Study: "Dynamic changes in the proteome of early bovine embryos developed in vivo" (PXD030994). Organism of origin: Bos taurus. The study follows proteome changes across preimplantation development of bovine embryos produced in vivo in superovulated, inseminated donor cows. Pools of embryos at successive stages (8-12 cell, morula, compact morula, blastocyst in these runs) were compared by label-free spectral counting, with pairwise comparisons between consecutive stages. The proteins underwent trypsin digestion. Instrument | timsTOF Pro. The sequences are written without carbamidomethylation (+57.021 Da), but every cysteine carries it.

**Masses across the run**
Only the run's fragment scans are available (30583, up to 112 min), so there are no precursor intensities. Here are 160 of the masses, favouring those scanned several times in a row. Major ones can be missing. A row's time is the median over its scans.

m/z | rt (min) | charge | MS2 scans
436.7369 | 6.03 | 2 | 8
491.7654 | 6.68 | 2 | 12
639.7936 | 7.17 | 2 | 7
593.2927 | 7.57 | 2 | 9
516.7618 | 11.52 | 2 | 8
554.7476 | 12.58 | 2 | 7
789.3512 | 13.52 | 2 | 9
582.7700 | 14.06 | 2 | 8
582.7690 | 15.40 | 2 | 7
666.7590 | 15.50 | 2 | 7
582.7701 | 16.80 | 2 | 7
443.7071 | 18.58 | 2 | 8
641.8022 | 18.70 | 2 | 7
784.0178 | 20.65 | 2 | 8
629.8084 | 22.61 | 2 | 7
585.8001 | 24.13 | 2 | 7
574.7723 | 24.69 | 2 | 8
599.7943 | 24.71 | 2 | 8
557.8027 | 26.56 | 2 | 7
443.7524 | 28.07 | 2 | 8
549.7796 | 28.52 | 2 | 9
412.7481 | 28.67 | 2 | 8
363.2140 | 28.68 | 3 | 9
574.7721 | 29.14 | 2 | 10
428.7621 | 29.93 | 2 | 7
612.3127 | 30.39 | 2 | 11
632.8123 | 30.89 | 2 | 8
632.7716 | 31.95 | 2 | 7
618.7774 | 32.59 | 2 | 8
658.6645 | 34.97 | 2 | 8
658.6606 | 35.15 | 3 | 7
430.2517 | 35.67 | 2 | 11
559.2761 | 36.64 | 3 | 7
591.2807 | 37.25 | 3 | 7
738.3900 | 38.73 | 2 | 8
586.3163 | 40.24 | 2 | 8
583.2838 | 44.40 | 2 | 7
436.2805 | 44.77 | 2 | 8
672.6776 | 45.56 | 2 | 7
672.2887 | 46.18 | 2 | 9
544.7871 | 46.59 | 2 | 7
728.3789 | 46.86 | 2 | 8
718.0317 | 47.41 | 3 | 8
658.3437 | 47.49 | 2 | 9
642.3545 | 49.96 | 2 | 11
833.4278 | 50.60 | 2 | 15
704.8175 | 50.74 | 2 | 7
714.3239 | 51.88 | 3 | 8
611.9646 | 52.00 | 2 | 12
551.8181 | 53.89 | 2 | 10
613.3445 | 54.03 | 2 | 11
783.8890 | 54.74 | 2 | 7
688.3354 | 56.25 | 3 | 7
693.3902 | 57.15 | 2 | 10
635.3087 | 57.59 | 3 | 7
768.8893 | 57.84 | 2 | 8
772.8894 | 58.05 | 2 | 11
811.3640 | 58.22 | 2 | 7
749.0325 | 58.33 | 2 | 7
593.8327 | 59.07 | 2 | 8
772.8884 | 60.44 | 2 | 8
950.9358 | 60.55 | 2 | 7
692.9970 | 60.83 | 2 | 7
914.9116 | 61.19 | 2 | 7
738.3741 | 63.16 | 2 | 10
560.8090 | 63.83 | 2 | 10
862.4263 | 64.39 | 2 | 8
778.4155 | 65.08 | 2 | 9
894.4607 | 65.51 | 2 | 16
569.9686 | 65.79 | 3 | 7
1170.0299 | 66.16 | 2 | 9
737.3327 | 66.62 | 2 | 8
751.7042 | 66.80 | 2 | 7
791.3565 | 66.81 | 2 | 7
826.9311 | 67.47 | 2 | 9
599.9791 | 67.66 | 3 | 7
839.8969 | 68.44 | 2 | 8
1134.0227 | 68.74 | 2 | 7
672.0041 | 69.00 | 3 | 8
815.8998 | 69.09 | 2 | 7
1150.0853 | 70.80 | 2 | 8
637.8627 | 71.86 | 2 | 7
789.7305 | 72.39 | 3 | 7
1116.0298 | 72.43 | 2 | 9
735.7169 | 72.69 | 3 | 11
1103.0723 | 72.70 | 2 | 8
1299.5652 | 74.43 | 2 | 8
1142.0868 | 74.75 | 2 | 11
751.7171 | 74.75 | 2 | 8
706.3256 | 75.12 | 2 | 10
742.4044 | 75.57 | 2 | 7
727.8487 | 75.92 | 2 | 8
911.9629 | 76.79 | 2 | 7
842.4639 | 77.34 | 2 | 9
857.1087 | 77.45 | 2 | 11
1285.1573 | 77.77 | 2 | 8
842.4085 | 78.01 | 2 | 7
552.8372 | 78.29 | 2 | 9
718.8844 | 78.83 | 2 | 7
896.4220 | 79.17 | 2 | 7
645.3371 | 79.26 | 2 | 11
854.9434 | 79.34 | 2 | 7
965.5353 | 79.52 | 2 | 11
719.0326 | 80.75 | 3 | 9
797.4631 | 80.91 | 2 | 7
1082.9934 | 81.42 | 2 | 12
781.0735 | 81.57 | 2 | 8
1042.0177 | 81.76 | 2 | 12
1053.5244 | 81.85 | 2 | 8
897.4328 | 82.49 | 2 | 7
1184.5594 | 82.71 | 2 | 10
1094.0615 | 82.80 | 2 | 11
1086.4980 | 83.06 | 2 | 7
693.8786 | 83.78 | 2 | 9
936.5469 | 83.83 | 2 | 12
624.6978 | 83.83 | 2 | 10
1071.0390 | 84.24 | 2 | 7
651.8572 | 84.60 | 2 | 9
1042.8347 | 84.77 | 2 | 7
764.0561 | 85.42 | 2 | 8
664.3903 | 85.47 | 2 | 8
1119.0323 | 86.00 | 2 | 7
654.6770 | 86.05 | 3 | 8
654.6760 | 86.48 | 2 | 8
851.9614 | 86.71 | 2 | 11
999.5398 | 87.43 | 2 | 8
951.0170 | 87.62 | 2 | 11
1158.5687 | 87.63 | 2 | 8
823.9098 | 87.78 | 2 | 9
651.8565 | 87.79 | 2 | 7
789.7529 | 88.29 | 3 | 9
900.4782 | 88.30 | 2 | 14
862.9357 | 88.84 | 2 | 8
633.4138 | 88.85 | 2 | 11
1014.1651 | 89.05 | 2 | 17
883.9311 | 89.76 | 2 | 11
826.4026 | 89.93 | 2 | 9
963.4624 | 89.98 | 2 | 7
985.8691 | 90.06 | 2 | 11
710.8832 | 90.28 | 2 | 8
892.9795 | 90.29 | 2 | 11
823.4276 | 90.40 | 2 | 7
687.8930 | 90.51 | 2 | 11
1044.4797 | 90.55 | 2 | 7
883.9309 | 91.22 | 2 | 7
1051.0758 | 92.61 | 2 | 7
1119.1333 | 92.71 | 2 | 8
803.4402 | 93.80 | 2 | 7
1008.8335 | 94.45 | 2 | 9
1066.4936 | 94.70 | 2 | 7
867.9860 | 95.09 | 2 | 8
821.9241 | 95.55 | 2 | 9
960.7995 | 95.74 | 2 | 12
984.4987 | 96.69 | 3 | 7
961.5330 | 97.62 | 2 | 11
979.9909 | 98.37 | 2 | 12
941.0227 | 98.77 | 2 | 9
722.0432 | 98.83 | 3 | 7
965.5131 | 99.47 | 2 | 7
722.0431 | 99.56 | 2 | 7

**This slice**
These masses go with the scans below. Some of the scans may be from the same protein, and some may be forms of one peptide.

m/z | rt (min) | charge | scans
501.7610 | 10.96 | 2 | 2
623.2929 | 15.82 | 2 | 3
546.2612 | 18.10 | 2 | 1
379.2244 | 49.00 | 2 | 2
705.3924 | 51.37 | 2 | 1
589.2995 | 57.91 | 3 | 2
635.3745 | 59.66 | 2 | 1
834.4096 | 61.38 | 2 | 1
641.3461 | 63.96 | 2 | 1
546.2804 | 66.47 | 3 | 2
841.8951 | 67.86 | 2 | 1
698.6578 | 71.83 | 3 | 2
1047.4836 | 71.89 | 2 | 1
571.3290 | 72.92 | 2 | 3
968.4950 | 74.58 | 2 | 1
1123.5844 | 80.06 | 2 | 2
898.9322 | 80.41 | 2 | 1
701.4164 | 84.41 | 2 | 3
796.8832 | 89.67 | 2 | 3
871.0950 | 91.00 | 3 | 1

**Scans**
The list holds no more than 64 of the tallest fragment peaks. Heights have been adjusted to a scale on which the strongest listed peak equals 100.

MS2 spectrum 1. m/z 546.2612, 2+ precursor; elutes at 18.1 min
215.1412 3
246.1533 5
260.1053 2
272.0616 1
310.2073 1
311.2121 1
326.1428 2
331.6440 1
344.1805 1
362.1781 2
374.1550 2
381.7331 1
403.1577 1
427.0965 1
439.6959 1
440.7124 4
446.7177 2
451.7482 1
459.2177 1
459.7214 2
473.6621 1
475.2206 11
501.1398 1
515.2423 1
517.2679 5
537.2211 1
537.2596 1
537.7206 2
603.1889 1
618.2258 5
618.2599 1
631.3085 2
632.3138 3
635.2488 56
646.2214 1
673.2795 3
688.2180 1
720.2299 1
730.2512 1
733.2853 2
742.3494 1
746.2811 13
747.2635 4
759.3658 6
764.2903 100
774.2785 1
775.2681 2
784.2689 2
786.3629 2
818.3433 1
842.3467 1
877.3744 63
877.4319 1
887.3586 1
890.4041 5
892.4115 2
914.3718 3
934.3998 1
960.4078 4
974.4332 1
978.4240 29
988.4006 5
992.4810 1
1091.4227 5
First choice: LTIECNDAR, probability 0.90
Annotation:
mz,ion
764.2903,y6
877.3744,y7
635.2488,y5
978.4240,y8
746.2811,y6-H2O
475.2206,y4
246.1533,y2
618.2258,y5-NH3
747.2635,y6-NH3
960.4078,y8-H2O
310.2073,b3-H2O
344.1805,int(TIE)
403.1577,int(IEC)
Probable co-eluting peptide: VTMQNLNDR, 2+, precursor 545.77. Ions: y4 517.2679, y5 631.3085, y6 759.3658, y7 890.4041

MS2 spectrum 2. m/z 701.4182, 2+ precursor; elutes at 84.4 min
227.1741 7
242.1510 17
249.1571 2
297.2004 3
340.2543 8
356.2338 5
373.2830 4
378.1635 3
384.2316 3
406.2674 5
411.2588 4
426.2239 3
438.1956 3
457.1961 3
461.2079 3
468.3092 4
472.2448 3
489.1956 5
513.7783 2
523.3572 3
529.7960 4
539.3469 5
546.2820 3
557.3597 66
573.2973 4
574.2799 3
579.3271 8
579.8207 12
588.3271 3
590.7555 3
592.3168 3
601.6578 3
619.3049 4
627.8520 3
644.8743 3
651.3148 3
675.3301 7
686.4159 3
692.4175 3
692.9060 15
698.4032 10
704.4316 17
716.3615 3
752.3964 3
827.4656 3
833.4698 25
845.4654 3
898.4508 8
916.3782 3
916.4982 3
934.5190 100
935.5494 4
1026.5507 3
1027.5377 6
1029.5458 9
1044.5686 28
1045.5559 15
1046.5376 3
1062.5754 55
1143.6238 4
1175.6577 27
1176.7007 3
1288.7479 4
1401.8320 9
First choice: LLLQTEFPSLLK, probability 0.99
Annotation:
mz,ion
934.5190,y8
557.3597,y5
1062.5754,y9
1044.5686,y9-H2O
1175.6577,y10
833.4698,y7
704.4316,y6
1045.5559,y9-NH3
692.9060,precursor-NH3^2+
579.8207,y10-NH3^2+
698.4032,b6
1401.8320,precursor
1029.5458,b9
579.3271,y10-H2O^2+
340.2543,b3
227.1741,b2
539.3469,y5-H2O
373.2830,y3
468.3092,b4
1288.7479,y11
411.2588,int(PSLL)
845.4654,b7
686.4159,y6-H2O
588.3271,y10^2+
378.1635,int(TEF)
644.8743,y11^2+
916.4982,y8-H2O
692.4175,precursor-H2O^2+
827.4656,b7-H2O

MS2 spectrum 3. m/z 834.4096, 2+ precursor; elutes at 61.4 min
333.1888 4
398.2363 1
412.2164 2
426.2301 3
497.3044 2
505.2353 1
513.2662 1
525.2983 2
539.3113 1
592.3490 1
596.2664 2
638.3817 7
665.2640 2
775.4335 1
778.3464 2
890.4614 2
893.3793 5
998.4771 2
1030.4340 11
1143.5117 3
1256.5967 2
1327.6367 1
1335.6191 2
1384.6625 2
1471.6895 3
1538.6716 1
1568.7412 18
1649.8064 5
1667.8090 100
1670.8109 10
First choice: VPSGALIHDICGDWK, probability 0.99
Annotation:
mz,ion
1667.8090,precursor
1568.7412,y14
1030.4340,y8
638.3817,b7
893.3793,y7
333.1888,y2
1471.6895,y13
426.2301,int(PSGAL)
1143.5117,y9
1335.6191,b13
525.2983,b6
497.3044,a6
890.4614,b9
1256.5967,y10
665.2640,y5
778.3464,y6
412.2164,b5
1384.6625,y12
505.2353,y4
775.4335,b8
1327.6367,y11
539.3113,int(PSGALI)

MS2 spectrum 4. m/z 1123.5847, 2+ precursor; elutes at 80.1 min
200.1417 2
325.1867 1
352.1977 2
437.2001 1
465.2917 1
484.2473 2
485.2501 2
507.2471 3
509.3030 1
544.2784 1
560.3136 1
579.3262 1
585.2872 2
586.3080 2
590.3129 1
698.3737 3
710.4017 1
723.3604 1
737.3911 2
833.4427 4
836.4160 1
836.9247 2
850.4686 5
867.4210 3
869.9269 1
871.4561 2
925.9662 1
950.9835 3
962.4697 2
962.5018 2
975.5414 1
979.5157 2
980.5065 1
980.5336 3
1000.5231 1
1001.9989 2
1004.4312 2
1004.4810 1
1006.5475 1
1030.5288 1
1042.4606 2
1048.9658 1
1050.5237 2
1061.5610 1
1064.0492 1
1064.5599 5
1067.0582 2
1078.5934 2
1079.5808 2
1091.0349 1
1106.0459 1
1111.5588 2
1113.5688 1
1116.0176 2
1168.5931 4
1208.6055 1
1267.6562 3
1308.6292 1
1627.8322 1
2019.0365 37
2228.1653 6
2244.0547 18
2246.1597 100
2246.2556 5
First choice: NLPAINNLEVGGDIQLTHVQT, probability 0.99
Annotation:
mz,ion
2246.1597,precursor
2019.0365,y19
850.4686,b8
1168.5931,y11
833.4427,b8-NH3
698.3737,y6
1267.6562,y12
962.5018,b9-NH3
1078.5934,b10
200.1417,a2
484.2473,y4
979.5157,b9
1111.5588,y10
352.1977,int(LTH)
737.3911,b7
585.2872,y5
925.9662,y17^2+
509.3030,b5
1064.0492,b20^2+
1061.5610,b10-NH3
325.1867,b3

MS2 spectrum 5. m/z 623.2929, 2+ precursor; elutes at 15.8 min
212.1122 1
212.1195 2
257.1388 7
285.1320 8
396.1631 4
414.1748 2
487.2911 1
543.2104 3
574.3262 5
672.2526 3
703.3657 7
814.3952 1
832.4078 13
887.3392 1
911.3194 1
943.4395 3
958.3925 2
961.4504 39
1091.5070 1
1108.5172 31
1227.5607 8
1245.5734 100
First choice: HFEEESQALR, probability 0.99
Annotation:
mz,ion
1245.5734,precursor
961.4504,y8
1108.5172,y9
832.4078,y7
285.1320,b2
703.3657,y6
257.1388,a2
574.3262,y5
396.1631,b3-H2O
943.4395,y8-H2O
672.2526,b5
543.2104,b4
414.1748,b3
958.3925,b8
487.2911,y4
1091.5070,y9-NH3
814.3952,y7-H2O
887.3392,b7

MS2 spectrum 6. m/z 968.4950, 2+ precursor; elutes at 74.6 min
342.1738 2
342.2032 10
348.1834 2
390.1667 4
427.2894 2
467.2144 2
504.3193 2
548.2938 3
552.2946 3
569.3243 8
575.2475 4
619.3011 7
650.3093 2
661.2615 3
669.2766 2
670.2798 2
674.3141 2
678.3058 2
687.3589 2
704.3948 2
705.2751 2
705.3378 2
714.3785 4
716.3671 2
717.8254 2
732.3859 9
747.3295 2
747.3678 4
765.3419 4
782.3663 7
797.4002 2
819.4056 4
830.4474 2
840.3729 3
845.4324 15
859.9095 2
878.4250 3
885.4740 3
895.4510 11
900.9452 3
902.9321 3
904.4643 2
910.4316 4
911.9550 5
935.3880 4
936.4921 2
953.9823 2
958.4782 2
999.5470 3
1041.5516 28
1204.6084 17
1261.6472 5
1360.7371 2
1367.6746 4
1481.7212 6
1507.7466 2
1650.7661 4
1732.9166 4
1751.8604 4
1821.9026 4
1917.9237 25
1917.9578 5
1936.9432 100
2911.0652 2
First choice: IIDINYYPVPEASLSNK, probability 0.99
Annotation:
mz,ion
1041.5516,y10
1204.6084,y11
845.4324,y8
895.4510,b7
342.2032,b3
732.3859,b6
569.3243,b5
1481.7212,y13
911.9550,y16^2+
714.3785,b6-H2O
1367.6746,y12
878.4250,b7-NH3
552.2946,b5-NH3
548.2938,y5
704.3948,a6
348.1834,y3

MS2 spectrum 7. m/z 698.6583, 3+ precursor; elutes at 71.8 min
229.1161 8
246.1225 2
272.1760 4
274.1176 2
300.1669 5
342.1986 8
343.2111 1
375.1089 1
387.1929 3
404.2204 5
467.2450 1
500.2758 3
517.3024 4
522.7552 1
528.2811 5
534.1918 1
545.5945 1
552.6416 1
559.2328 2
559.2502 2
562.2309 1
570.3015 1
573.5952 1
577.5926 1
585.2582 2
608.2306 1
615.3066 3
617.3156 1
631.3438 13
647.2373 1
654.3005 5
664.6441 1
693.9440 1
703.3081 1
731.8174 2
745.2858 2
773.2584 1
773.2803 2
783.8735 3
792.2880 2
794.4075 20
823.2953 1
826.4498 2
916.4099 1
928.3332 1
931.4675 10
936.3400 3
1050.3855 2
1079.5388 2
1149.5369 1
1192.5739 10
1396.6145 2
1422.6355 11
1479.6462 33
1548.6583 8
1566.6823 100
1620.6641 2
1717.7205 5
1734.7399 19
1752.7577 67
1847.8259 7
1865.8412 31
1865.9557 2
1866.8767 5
First choice: DILWSGDDGGFHYNITQR, probability 0.99
Annotation:
mz,ion
1566.6823,y14
1752.7577,y15
1479.6462,y13
1865.8412,y16
794.4075,y6
1734.7399,y15-H2O
631.3438,y5
1422.6355,y12
1192.5739,y10
931.4675,y7
229.1161,b2
1548.6583,y14-H2O
342.1986,b3
1847.8259,y16-H2O
528.2811,b4
300.1669,int(LW)
654.3005,y11^2+
404.2204,y3
517.3024,y4
615.3066,b5
500.2758,y4-NH3
387.1929,y3-NH3
274.1176,int(WS)
731.8174,y13-NH3^2+
246.1225,int(WS-CO)
703.3081,y12-NH3^2+
562.2309,int(FHYN)
375.1089,int(SGDD)

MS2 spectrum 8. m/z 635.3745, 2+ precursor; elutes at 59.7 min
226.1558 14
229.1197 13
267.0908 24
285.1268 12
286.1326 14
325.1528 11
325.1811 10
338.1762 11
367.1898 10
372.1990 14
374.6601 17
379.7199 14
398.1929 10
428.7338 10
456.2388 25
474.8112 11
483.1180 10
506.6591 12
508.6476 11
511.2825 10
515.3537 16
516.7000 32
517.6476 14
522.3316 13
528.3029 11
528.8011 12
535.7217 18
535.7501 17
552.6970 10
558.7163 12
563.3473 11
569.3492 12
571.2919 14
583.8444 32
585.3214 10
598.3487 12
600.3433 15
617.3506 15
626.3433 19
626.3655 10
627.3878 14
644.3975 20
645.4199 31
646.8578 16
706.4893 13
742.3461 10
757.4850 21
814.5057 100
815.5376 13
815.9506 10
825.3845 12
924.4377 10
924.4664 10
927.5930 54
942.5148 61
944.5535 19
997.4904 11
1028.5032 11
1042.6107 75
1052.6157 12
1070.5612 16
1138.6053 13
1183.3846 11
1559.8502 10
First choice: NLDIGLELVRK, probability 0.99
Annotation:
mz,ion
814.5057,y7
1042.6107,y9
927.5930,y8
456.2388,b4
757.4850,y6
644.3975,y5
626.3433,b6
515.3537,y4
569.3492,y10-H2O^2+
598.3487,a6
626.3655,precursor-H2O^2+

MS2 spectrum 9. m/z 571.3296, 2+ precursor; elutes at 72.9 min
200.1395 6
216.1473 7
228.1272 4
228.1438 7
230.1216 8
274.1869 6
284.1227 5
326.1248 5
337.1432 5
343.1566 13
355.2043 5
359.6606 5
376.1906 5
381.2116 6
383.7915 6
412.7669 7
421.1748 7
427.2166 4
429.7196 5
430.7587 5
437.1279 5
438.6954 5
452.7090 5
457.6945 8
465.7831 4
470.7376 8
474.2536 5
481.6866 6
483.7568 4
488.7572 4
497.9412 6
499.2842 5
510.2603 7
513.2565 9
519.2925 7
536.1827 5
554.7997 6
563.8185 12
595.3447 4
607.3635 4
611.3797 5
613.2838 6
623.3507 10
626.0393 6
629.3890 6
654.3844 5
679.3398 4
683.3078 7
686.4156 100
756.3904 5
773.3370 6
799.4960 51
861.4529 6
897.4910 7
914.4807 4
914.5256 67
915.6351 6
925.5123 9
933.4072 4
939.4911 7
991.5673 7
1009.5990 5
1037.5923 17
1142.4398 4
Against scan 8, this peptide measures about 128.09 Da lighter. Shifted by that mass: that scan's y6 to 629.3890 (y5 here), y7 to 686.4156 (y6 here), y8 to 799.4960 (y7 here), y9 to 914.5256 (y8 here).
First choice: NLDIGLELVR, probability 0.99
Annotation:
mz,ion
686.4156,y6
914.5256,y8
799.4960,y7
343.1566,b3
513.2565,b5
897.4910,y8-NH3
629.3890,y5
274.1869,y2
200.1395,a2
499.2842,y4-NH3
1009.5990,y9-H2O
611.3797,y5-H2O

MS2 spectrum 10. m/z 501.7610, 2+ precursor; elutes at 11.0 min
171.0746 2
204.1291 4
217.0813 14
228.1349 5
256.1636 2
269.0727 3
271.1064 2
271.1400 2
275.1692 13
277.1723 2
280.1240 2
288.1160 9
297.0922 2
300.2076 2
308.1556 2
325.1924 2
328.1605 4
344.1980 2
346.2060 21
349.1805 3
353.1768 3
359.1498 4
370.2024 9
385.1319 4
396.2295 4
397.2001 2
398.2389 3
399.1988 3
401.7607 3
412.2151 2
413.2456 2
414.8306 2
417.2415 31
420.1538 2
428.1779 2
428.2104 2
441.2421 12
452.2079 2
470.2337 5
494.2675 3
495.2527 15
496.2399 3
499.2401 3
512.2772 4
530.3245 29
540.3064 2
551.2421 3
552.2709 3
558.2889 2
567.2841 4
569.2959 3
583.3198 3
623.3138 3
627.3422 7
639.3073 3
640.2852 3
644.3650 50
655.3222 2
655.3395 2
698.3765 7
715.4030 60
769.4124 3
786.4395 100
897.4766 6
First choice: SEAANLAAAGK, probability 0.99
Annotation:
mz,ion
786.4395,y9
715.4030,y8
644.3650,y7
417.2415,y5
530.3245,y6
346.2060,y4
217.0813,b2
275.1692,y3
288.1160,b3
370.2024,int(AANL)
698.3765,y8-NH3
627.3422,y7-NH3
897.4766,y10-H2O
359.1498,b4
769.4124,y9-NH3
640.2852,b7-NH3
639.3073,b7-H2O
271.1400,int(AAAG)
256.1636,int(LAA)

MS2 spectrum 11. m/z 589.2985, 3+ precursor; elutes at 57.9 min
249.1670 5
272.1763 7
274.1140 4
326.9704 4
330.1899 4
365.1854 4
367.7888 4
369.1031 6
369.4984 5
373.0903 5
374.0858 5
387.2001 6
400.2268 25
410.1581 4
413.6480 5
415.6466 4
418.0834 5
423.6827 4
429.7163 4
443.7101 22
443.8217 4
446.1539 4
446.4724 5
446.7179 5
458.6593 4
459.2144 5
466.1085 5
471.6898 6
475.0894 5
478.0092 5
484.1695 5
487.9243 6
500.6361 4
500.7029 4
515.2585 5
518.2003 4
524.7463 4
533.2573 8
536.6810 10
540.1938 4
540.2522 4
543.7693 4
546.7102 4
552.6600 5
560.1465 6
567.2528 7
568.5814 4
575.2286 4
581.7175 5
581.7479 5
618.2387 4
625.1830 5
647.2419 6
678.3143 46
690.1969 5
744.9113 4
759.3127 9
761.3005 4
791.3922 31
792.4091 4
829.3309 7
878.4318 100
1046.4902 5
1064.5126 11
First choice: unidentified

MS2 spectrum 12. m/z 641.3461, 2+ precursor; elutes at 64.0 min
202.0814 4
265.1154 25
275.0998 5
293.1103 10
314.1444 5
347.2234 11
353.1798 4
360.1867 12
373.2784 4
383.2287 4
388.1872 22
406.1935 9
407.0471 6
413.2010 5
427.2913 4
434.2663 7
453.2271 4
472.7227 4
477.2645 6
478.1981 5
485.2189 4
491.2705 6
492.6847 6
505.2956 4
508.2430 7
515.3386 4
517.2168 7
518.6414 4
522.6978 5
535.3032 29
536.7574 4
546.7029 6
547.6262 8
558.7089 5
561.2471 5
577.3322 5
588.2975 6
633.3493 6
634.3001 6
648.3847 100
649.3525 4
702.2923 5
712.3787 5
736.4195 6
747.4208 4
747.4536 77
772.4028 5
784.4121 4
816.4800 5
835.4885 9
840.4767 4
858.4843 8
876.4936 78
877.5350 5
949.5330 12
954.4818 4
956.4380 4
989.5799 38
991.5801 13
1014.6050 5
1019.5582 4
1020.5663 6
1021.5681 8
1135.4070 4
First choice: EYIEVITSSIK, probability 0.99
Annotation:
mz,ion
648.3847,y6
876.4936,y8
747.4536,y7
989.5799,y9
535.3032,y5
265.1154,a2
388.1872,b3-H2O
347.2234,y3
293.1103,b2
406.1935,b3
858.4843,y8-H2O
634.3001,b5
275.0998,b2-H2O

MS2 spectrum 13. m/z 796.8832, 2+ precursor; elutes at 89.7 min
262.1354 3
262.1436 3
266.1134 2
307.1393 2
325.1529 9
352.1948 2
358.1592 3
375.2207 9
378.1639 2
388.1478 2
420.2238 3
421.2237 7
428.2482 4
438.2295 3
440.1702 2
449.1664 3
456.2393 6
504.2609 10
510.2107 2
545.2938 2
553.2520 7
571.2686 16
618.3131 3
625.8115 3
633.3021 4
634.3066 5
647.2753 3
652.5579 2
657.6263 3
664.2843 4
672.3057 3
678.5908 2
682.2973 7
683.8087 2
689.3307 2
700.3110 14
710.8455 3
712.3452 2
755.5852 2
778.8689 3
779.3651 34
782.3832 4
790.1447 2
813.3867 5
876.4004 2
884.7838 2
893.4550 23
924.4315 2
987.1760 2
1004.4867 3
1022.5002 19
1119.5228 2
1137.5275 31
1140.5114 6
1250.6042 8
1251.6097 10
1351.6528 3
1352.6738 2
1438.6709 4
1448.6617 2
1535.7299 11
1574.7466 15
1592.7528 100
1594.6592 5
First choice: GPSTLDELFEELDK, probability 0.99
Annotation:
mz,ion
1592.7528,precursor
1137.5275,y9
893.4550,y7
1022.5002,y8
571.2686,b6
700.3110,b7
1535.7299,y13
504.2609,y4
1251.6097,y10 iso1
325.1529,b4-H2O
375.2207,y3
1250.6042,y10
682.2973,b7-H2O
553.2520,b6-H2O
456.2393,b5
813.3867,b8
633.3021,y5
1438.6709,y12
428.2482,a5
1351.6528,y11
1004.4867,y8-H2O
438.2295,b5-H2O
710.8455,y12-H2O^2+
358.1592,int(LDE)
262.1436,y2
625.8115,y10^2+
1119.5228,y9-H2O

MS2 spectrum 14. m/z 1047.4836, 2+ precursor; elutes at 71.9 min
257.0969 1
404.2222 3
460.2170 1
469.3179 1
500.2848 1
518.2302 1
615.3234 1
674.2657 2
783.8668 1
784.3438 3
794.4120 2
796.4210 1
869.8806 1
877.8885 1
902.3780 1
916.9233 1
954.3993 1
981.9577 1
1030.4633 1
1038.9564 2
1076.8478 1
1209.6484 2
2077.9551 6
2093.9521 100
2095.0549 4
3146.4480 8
First choice: DILWSGDDGGFHYNITQR, probability 0.60; else another sequence or form, probability 0.40
Annotation:
mz,ion
404.2222,y3
1038.9564,precursor-NH3^2+
794.4120,y6
615.3234,b5
500.2848,y4-NH3
902.3780,b8

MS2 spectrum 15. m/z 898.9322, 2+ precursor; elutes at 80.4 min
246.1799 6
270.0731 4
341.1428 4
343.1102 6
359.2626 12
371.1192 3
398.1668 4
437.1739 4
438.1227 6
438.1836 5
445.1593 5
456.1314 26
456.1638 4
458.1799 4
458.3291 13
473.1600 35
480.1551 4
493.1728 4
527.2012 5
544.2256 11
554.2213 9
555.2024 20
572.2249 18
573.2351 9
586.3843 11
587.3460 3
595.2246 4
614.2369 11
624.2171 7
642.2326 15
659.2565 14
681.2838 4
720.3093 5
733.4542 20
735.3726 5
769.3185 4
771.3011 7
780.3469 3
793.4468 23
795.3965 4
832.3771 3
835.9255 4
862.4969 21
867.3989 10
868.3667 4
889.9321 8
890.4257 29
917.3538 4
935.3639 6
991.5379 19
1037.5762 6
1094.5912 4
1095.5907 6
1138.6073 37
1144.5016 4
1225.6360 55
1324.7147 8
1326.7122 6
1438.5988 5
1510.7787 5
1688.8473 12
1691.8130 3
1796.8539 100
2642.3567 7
First choice: NGDGEVSFEEFQVLVK, probability 0.99
Annotation:
mz,ion
1796.8539,precursor
1225.6360,y10
1138.6073,y9
473.1600,b5
890.4257,precursor-NH3^2+
456.1314,b5-NH3
862.4969,y7
733.4542,y6
555.2024,b6-NH3
991.5379,y8
572.2249,b6
642.2326,b7-NH3
659.2565,b7
458.3291,y4
359.2626,y3
586.3843,y5
554.2213,b6-H2O
1324.7147,y11
889.9321,precursor-H2O^2+
935.3639,b9
246.1799,y2
1510.7787,y13
1438.5988,b13
917.3538,b9-H2O
270.0731,b3-NH3

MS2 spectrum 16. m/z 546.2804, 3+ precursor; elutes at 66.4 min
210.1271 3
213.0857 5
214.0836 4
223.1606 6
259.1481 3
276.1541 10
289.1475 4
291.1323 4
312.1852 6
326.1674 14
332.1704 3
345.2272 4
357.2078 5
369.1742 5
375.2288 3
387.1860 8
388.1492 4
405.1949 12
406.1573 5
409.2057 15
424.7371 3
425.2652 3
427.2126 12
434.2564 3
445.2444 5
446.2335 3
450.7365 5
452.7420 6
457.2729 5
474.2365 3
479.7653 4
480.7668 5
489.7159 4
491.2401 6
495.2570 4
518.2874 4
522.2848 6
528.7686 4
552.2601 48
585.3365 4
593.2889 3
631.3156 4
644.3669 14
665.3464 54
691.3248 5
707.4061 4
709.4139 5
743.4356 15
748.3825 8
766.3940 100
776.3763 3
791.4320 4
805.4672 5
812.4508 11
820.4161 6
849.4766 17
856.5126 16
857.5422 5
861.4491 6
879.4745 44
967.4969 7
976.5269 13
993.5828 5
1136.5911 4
First choice: unassigned

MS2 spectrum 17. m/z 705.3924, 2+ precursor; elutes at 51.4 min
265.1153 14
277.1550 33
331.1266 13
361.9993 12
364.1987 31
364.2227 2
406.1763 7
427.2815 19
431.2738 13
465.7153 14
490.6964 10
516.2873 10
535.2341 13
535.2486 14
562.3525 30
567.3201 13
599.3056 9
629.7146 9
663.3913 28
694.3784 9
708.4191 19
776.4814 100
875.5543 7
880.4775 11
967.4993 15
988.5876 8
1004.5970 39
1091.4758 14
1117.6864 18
Against scan 12, the neutral mass is about 128.09 Da heavier. Moved by the same mass: that scan's y5 to 663.3913 (y6 here), y6 to 776.4814 (y7 here), y7 to 875.5543 (y8 here), y8 to 1004.5970 (y9 here), y9 to 1117.6864 (y10 here).
First choice: EYIEVITSSIKK, probability 0.99
Annotation:
mz,ion
776.4814,y7
1004.5970,y9
277.1550,int(YI)
562.3525,y5
663.3913,y6
1117.6864,y10
265.1153,a2
535.2341,b4
875.5543,y8

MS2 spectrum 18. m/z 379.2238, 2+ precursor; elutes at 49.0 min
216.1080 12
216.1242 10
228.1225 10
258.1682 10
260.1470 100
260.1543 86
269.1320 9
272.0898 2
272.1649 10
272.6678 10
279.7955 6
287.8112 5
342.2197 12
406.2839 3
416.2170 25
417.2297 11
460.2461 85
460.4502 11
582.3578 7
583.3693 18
First choice: GRKPGSR, probability 0.85; else another sequence or form, probability 0.15
Annotation:
mz,ion
416.2170,y4
342.2197,b3
272.6678,y5^2+

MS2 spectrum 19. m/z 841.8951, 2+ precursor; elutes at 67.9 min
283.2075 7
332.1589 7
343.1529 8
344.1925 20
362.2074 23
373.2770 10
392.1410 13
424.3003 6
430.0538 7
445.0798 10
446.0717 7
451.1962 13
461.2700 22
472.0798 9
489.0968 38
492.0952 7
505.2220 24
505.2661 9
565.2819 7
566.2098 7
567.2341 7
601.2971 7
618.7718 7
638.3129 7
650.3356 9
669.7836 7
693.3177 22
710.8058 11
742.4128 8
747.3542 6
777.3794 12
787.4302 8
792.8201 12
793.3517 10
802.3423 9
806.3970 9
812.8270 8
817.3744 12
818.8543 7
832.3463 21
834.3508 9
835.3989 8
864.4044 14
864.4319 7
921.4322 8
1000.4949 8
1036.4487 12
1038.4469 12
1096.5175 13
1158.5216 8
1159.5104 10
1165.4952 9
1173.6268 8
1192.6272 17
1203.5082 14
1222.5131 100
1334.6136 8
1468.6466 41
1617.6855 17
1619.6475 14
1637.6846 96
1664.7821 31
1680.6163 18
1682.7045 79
First choice: LTFVGEDDIEIEM(+15.99)R, probability 0.99
Annotation:
mz,ion
1222.5131,y10
1468.6466,y12
362.2074,b3
461.2700,b4
693.3177,y5
344.1925,b3-H2O
451.1962,y3
1036.4487,y8
1165.4952,y9
806.3970,y6
921.4322,y7
1158.5216,y10-CH4SO

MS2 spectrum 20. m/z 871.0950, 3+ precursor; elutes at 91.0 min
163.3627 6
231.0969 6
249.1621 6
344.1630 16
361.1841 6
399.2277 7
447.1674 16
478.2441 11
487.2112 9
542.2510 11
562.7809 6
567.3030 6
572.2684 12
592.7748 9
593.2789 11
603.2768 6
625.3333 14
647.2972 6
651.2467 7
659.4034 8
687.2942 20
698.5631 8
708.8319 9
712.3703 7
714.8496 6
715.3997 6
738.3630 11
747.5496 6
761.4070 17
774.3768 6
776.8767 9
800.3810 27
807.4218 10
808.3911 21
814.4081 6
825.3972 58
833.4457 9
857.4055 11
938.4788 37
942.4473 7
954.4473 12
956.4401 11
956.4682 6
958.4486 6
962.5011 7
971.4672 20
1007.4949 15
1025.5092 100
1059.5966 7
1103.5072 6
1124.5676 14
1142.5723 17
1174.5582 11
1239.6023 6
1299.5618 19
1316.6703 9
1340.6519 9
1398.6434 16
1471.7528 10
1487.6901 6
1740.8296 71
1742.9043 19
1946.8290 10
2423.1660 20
First choice: AVPVM(+15.99)LDDLATETDVSLSM(+15.99)LTETK, probability 0.90
Annotation:
mz,ion
1025.5092,y9
825.3972,y7
938.4788,y8
2423.1660,y22-H2O
687.2942,int(PVM(+15.99)LDD)
1142.5723,b11
344.1630,int(PVM(+15.99))
447.1674,int(TETD)
1007.4949,y9-H2O
1124.5676,y10
572.2684,int(PVM(+15.99)LD)
738.3630,y6
478.2441,y4
857.4055,b8
776.8767,y14-H2O^2+
1340.6519,y12
1239.6023,y11
1487.6901,b14

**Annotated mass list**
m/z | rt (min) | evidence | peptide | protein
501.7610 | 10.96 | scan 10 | SEAANLAAAGK | ATP5F1C
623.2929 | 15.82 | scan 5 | HFEEESQALR | NACHT domain-containing protein (G3N2C1)
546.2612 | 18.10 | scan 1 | LTIECNDAR | NACHT domain-containing protein (G3N2C1)
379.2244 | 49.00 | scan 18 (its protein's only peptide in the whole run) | GRKPGSR | MBD6 (rests on one peptide)
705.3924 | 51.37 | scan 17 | EYIEVITSSIKK | BRK1
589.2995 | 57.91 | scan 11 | not assigned | -
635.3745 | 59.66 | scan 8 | NLDIGLELVRK | TDRKH
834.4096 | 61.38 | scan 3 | VPSGALIHDICGDWK | NACHT domain-containing protein (G3N2C1)
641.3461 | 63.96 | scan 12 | EYIEVITSSIK | BRK1
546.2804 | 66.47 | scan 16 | not assigned | -
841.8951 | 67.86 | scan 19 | LTFVGEDDIEIEM(+15.99)R | TDRKH
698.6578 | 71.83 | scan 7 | DILWSGDDGGFHYNITQR | NACHT domain-containing protein (G3N2C1)
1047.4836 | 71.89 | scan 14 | DILWSGDDGGFHYNITQR (uncertain) | NACHT domain-containing protein (G3N2C1), if the peptide is right
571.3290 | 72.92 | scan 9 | NLDIGLELVR | TDRKH
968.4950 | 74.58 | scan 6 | IIDINYYPVPEASLSNK | RRM1
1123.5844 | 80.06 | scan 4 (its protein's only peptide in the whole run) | NLPAINNLEVGGDIQLTHVQT | LGALS9 (rests on one peptide)
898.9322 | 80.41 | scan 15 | NGDGEVSFEEFQVLVK | S100G
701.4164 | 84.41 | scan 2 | LLLQTEFPSLLK | S100G
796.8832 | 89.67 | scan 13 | GPSTLDELFEELDK | S100G
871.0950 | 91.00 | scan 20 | AVPVM(+15.99)LDDLATETDVSLSM(+15.99)LTETK | TDRKH

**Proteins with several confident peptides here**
- Scans 1, 3, 5 and 7: 4 peptides of NACHT domain-containing protein (LOC100301263, G3N2C1). These scans cover residues 37-54, 161-175, 237-246 and 918-926 of its 937 residues. Scan 14 may belong here too.
- Scans 2, 13 and 15: 3 peptides of Protein S100-G (S100G, P02633). These scans cover residues 34-75 of its 79 residues.
- Scans 8, 9, 19 and 20: 4 peptides of Tudor and KH domain-containing protein (TDRKH, A0AAA9SM86). These scans cover residues 45-58, 496-506 and 521-544 of its 577 residues.
- Scans 12 and 17: 2 peptides of Protein BRICK1 (BRK1, A8YXX8). These scans cover residues 20-31 of its 75 residues.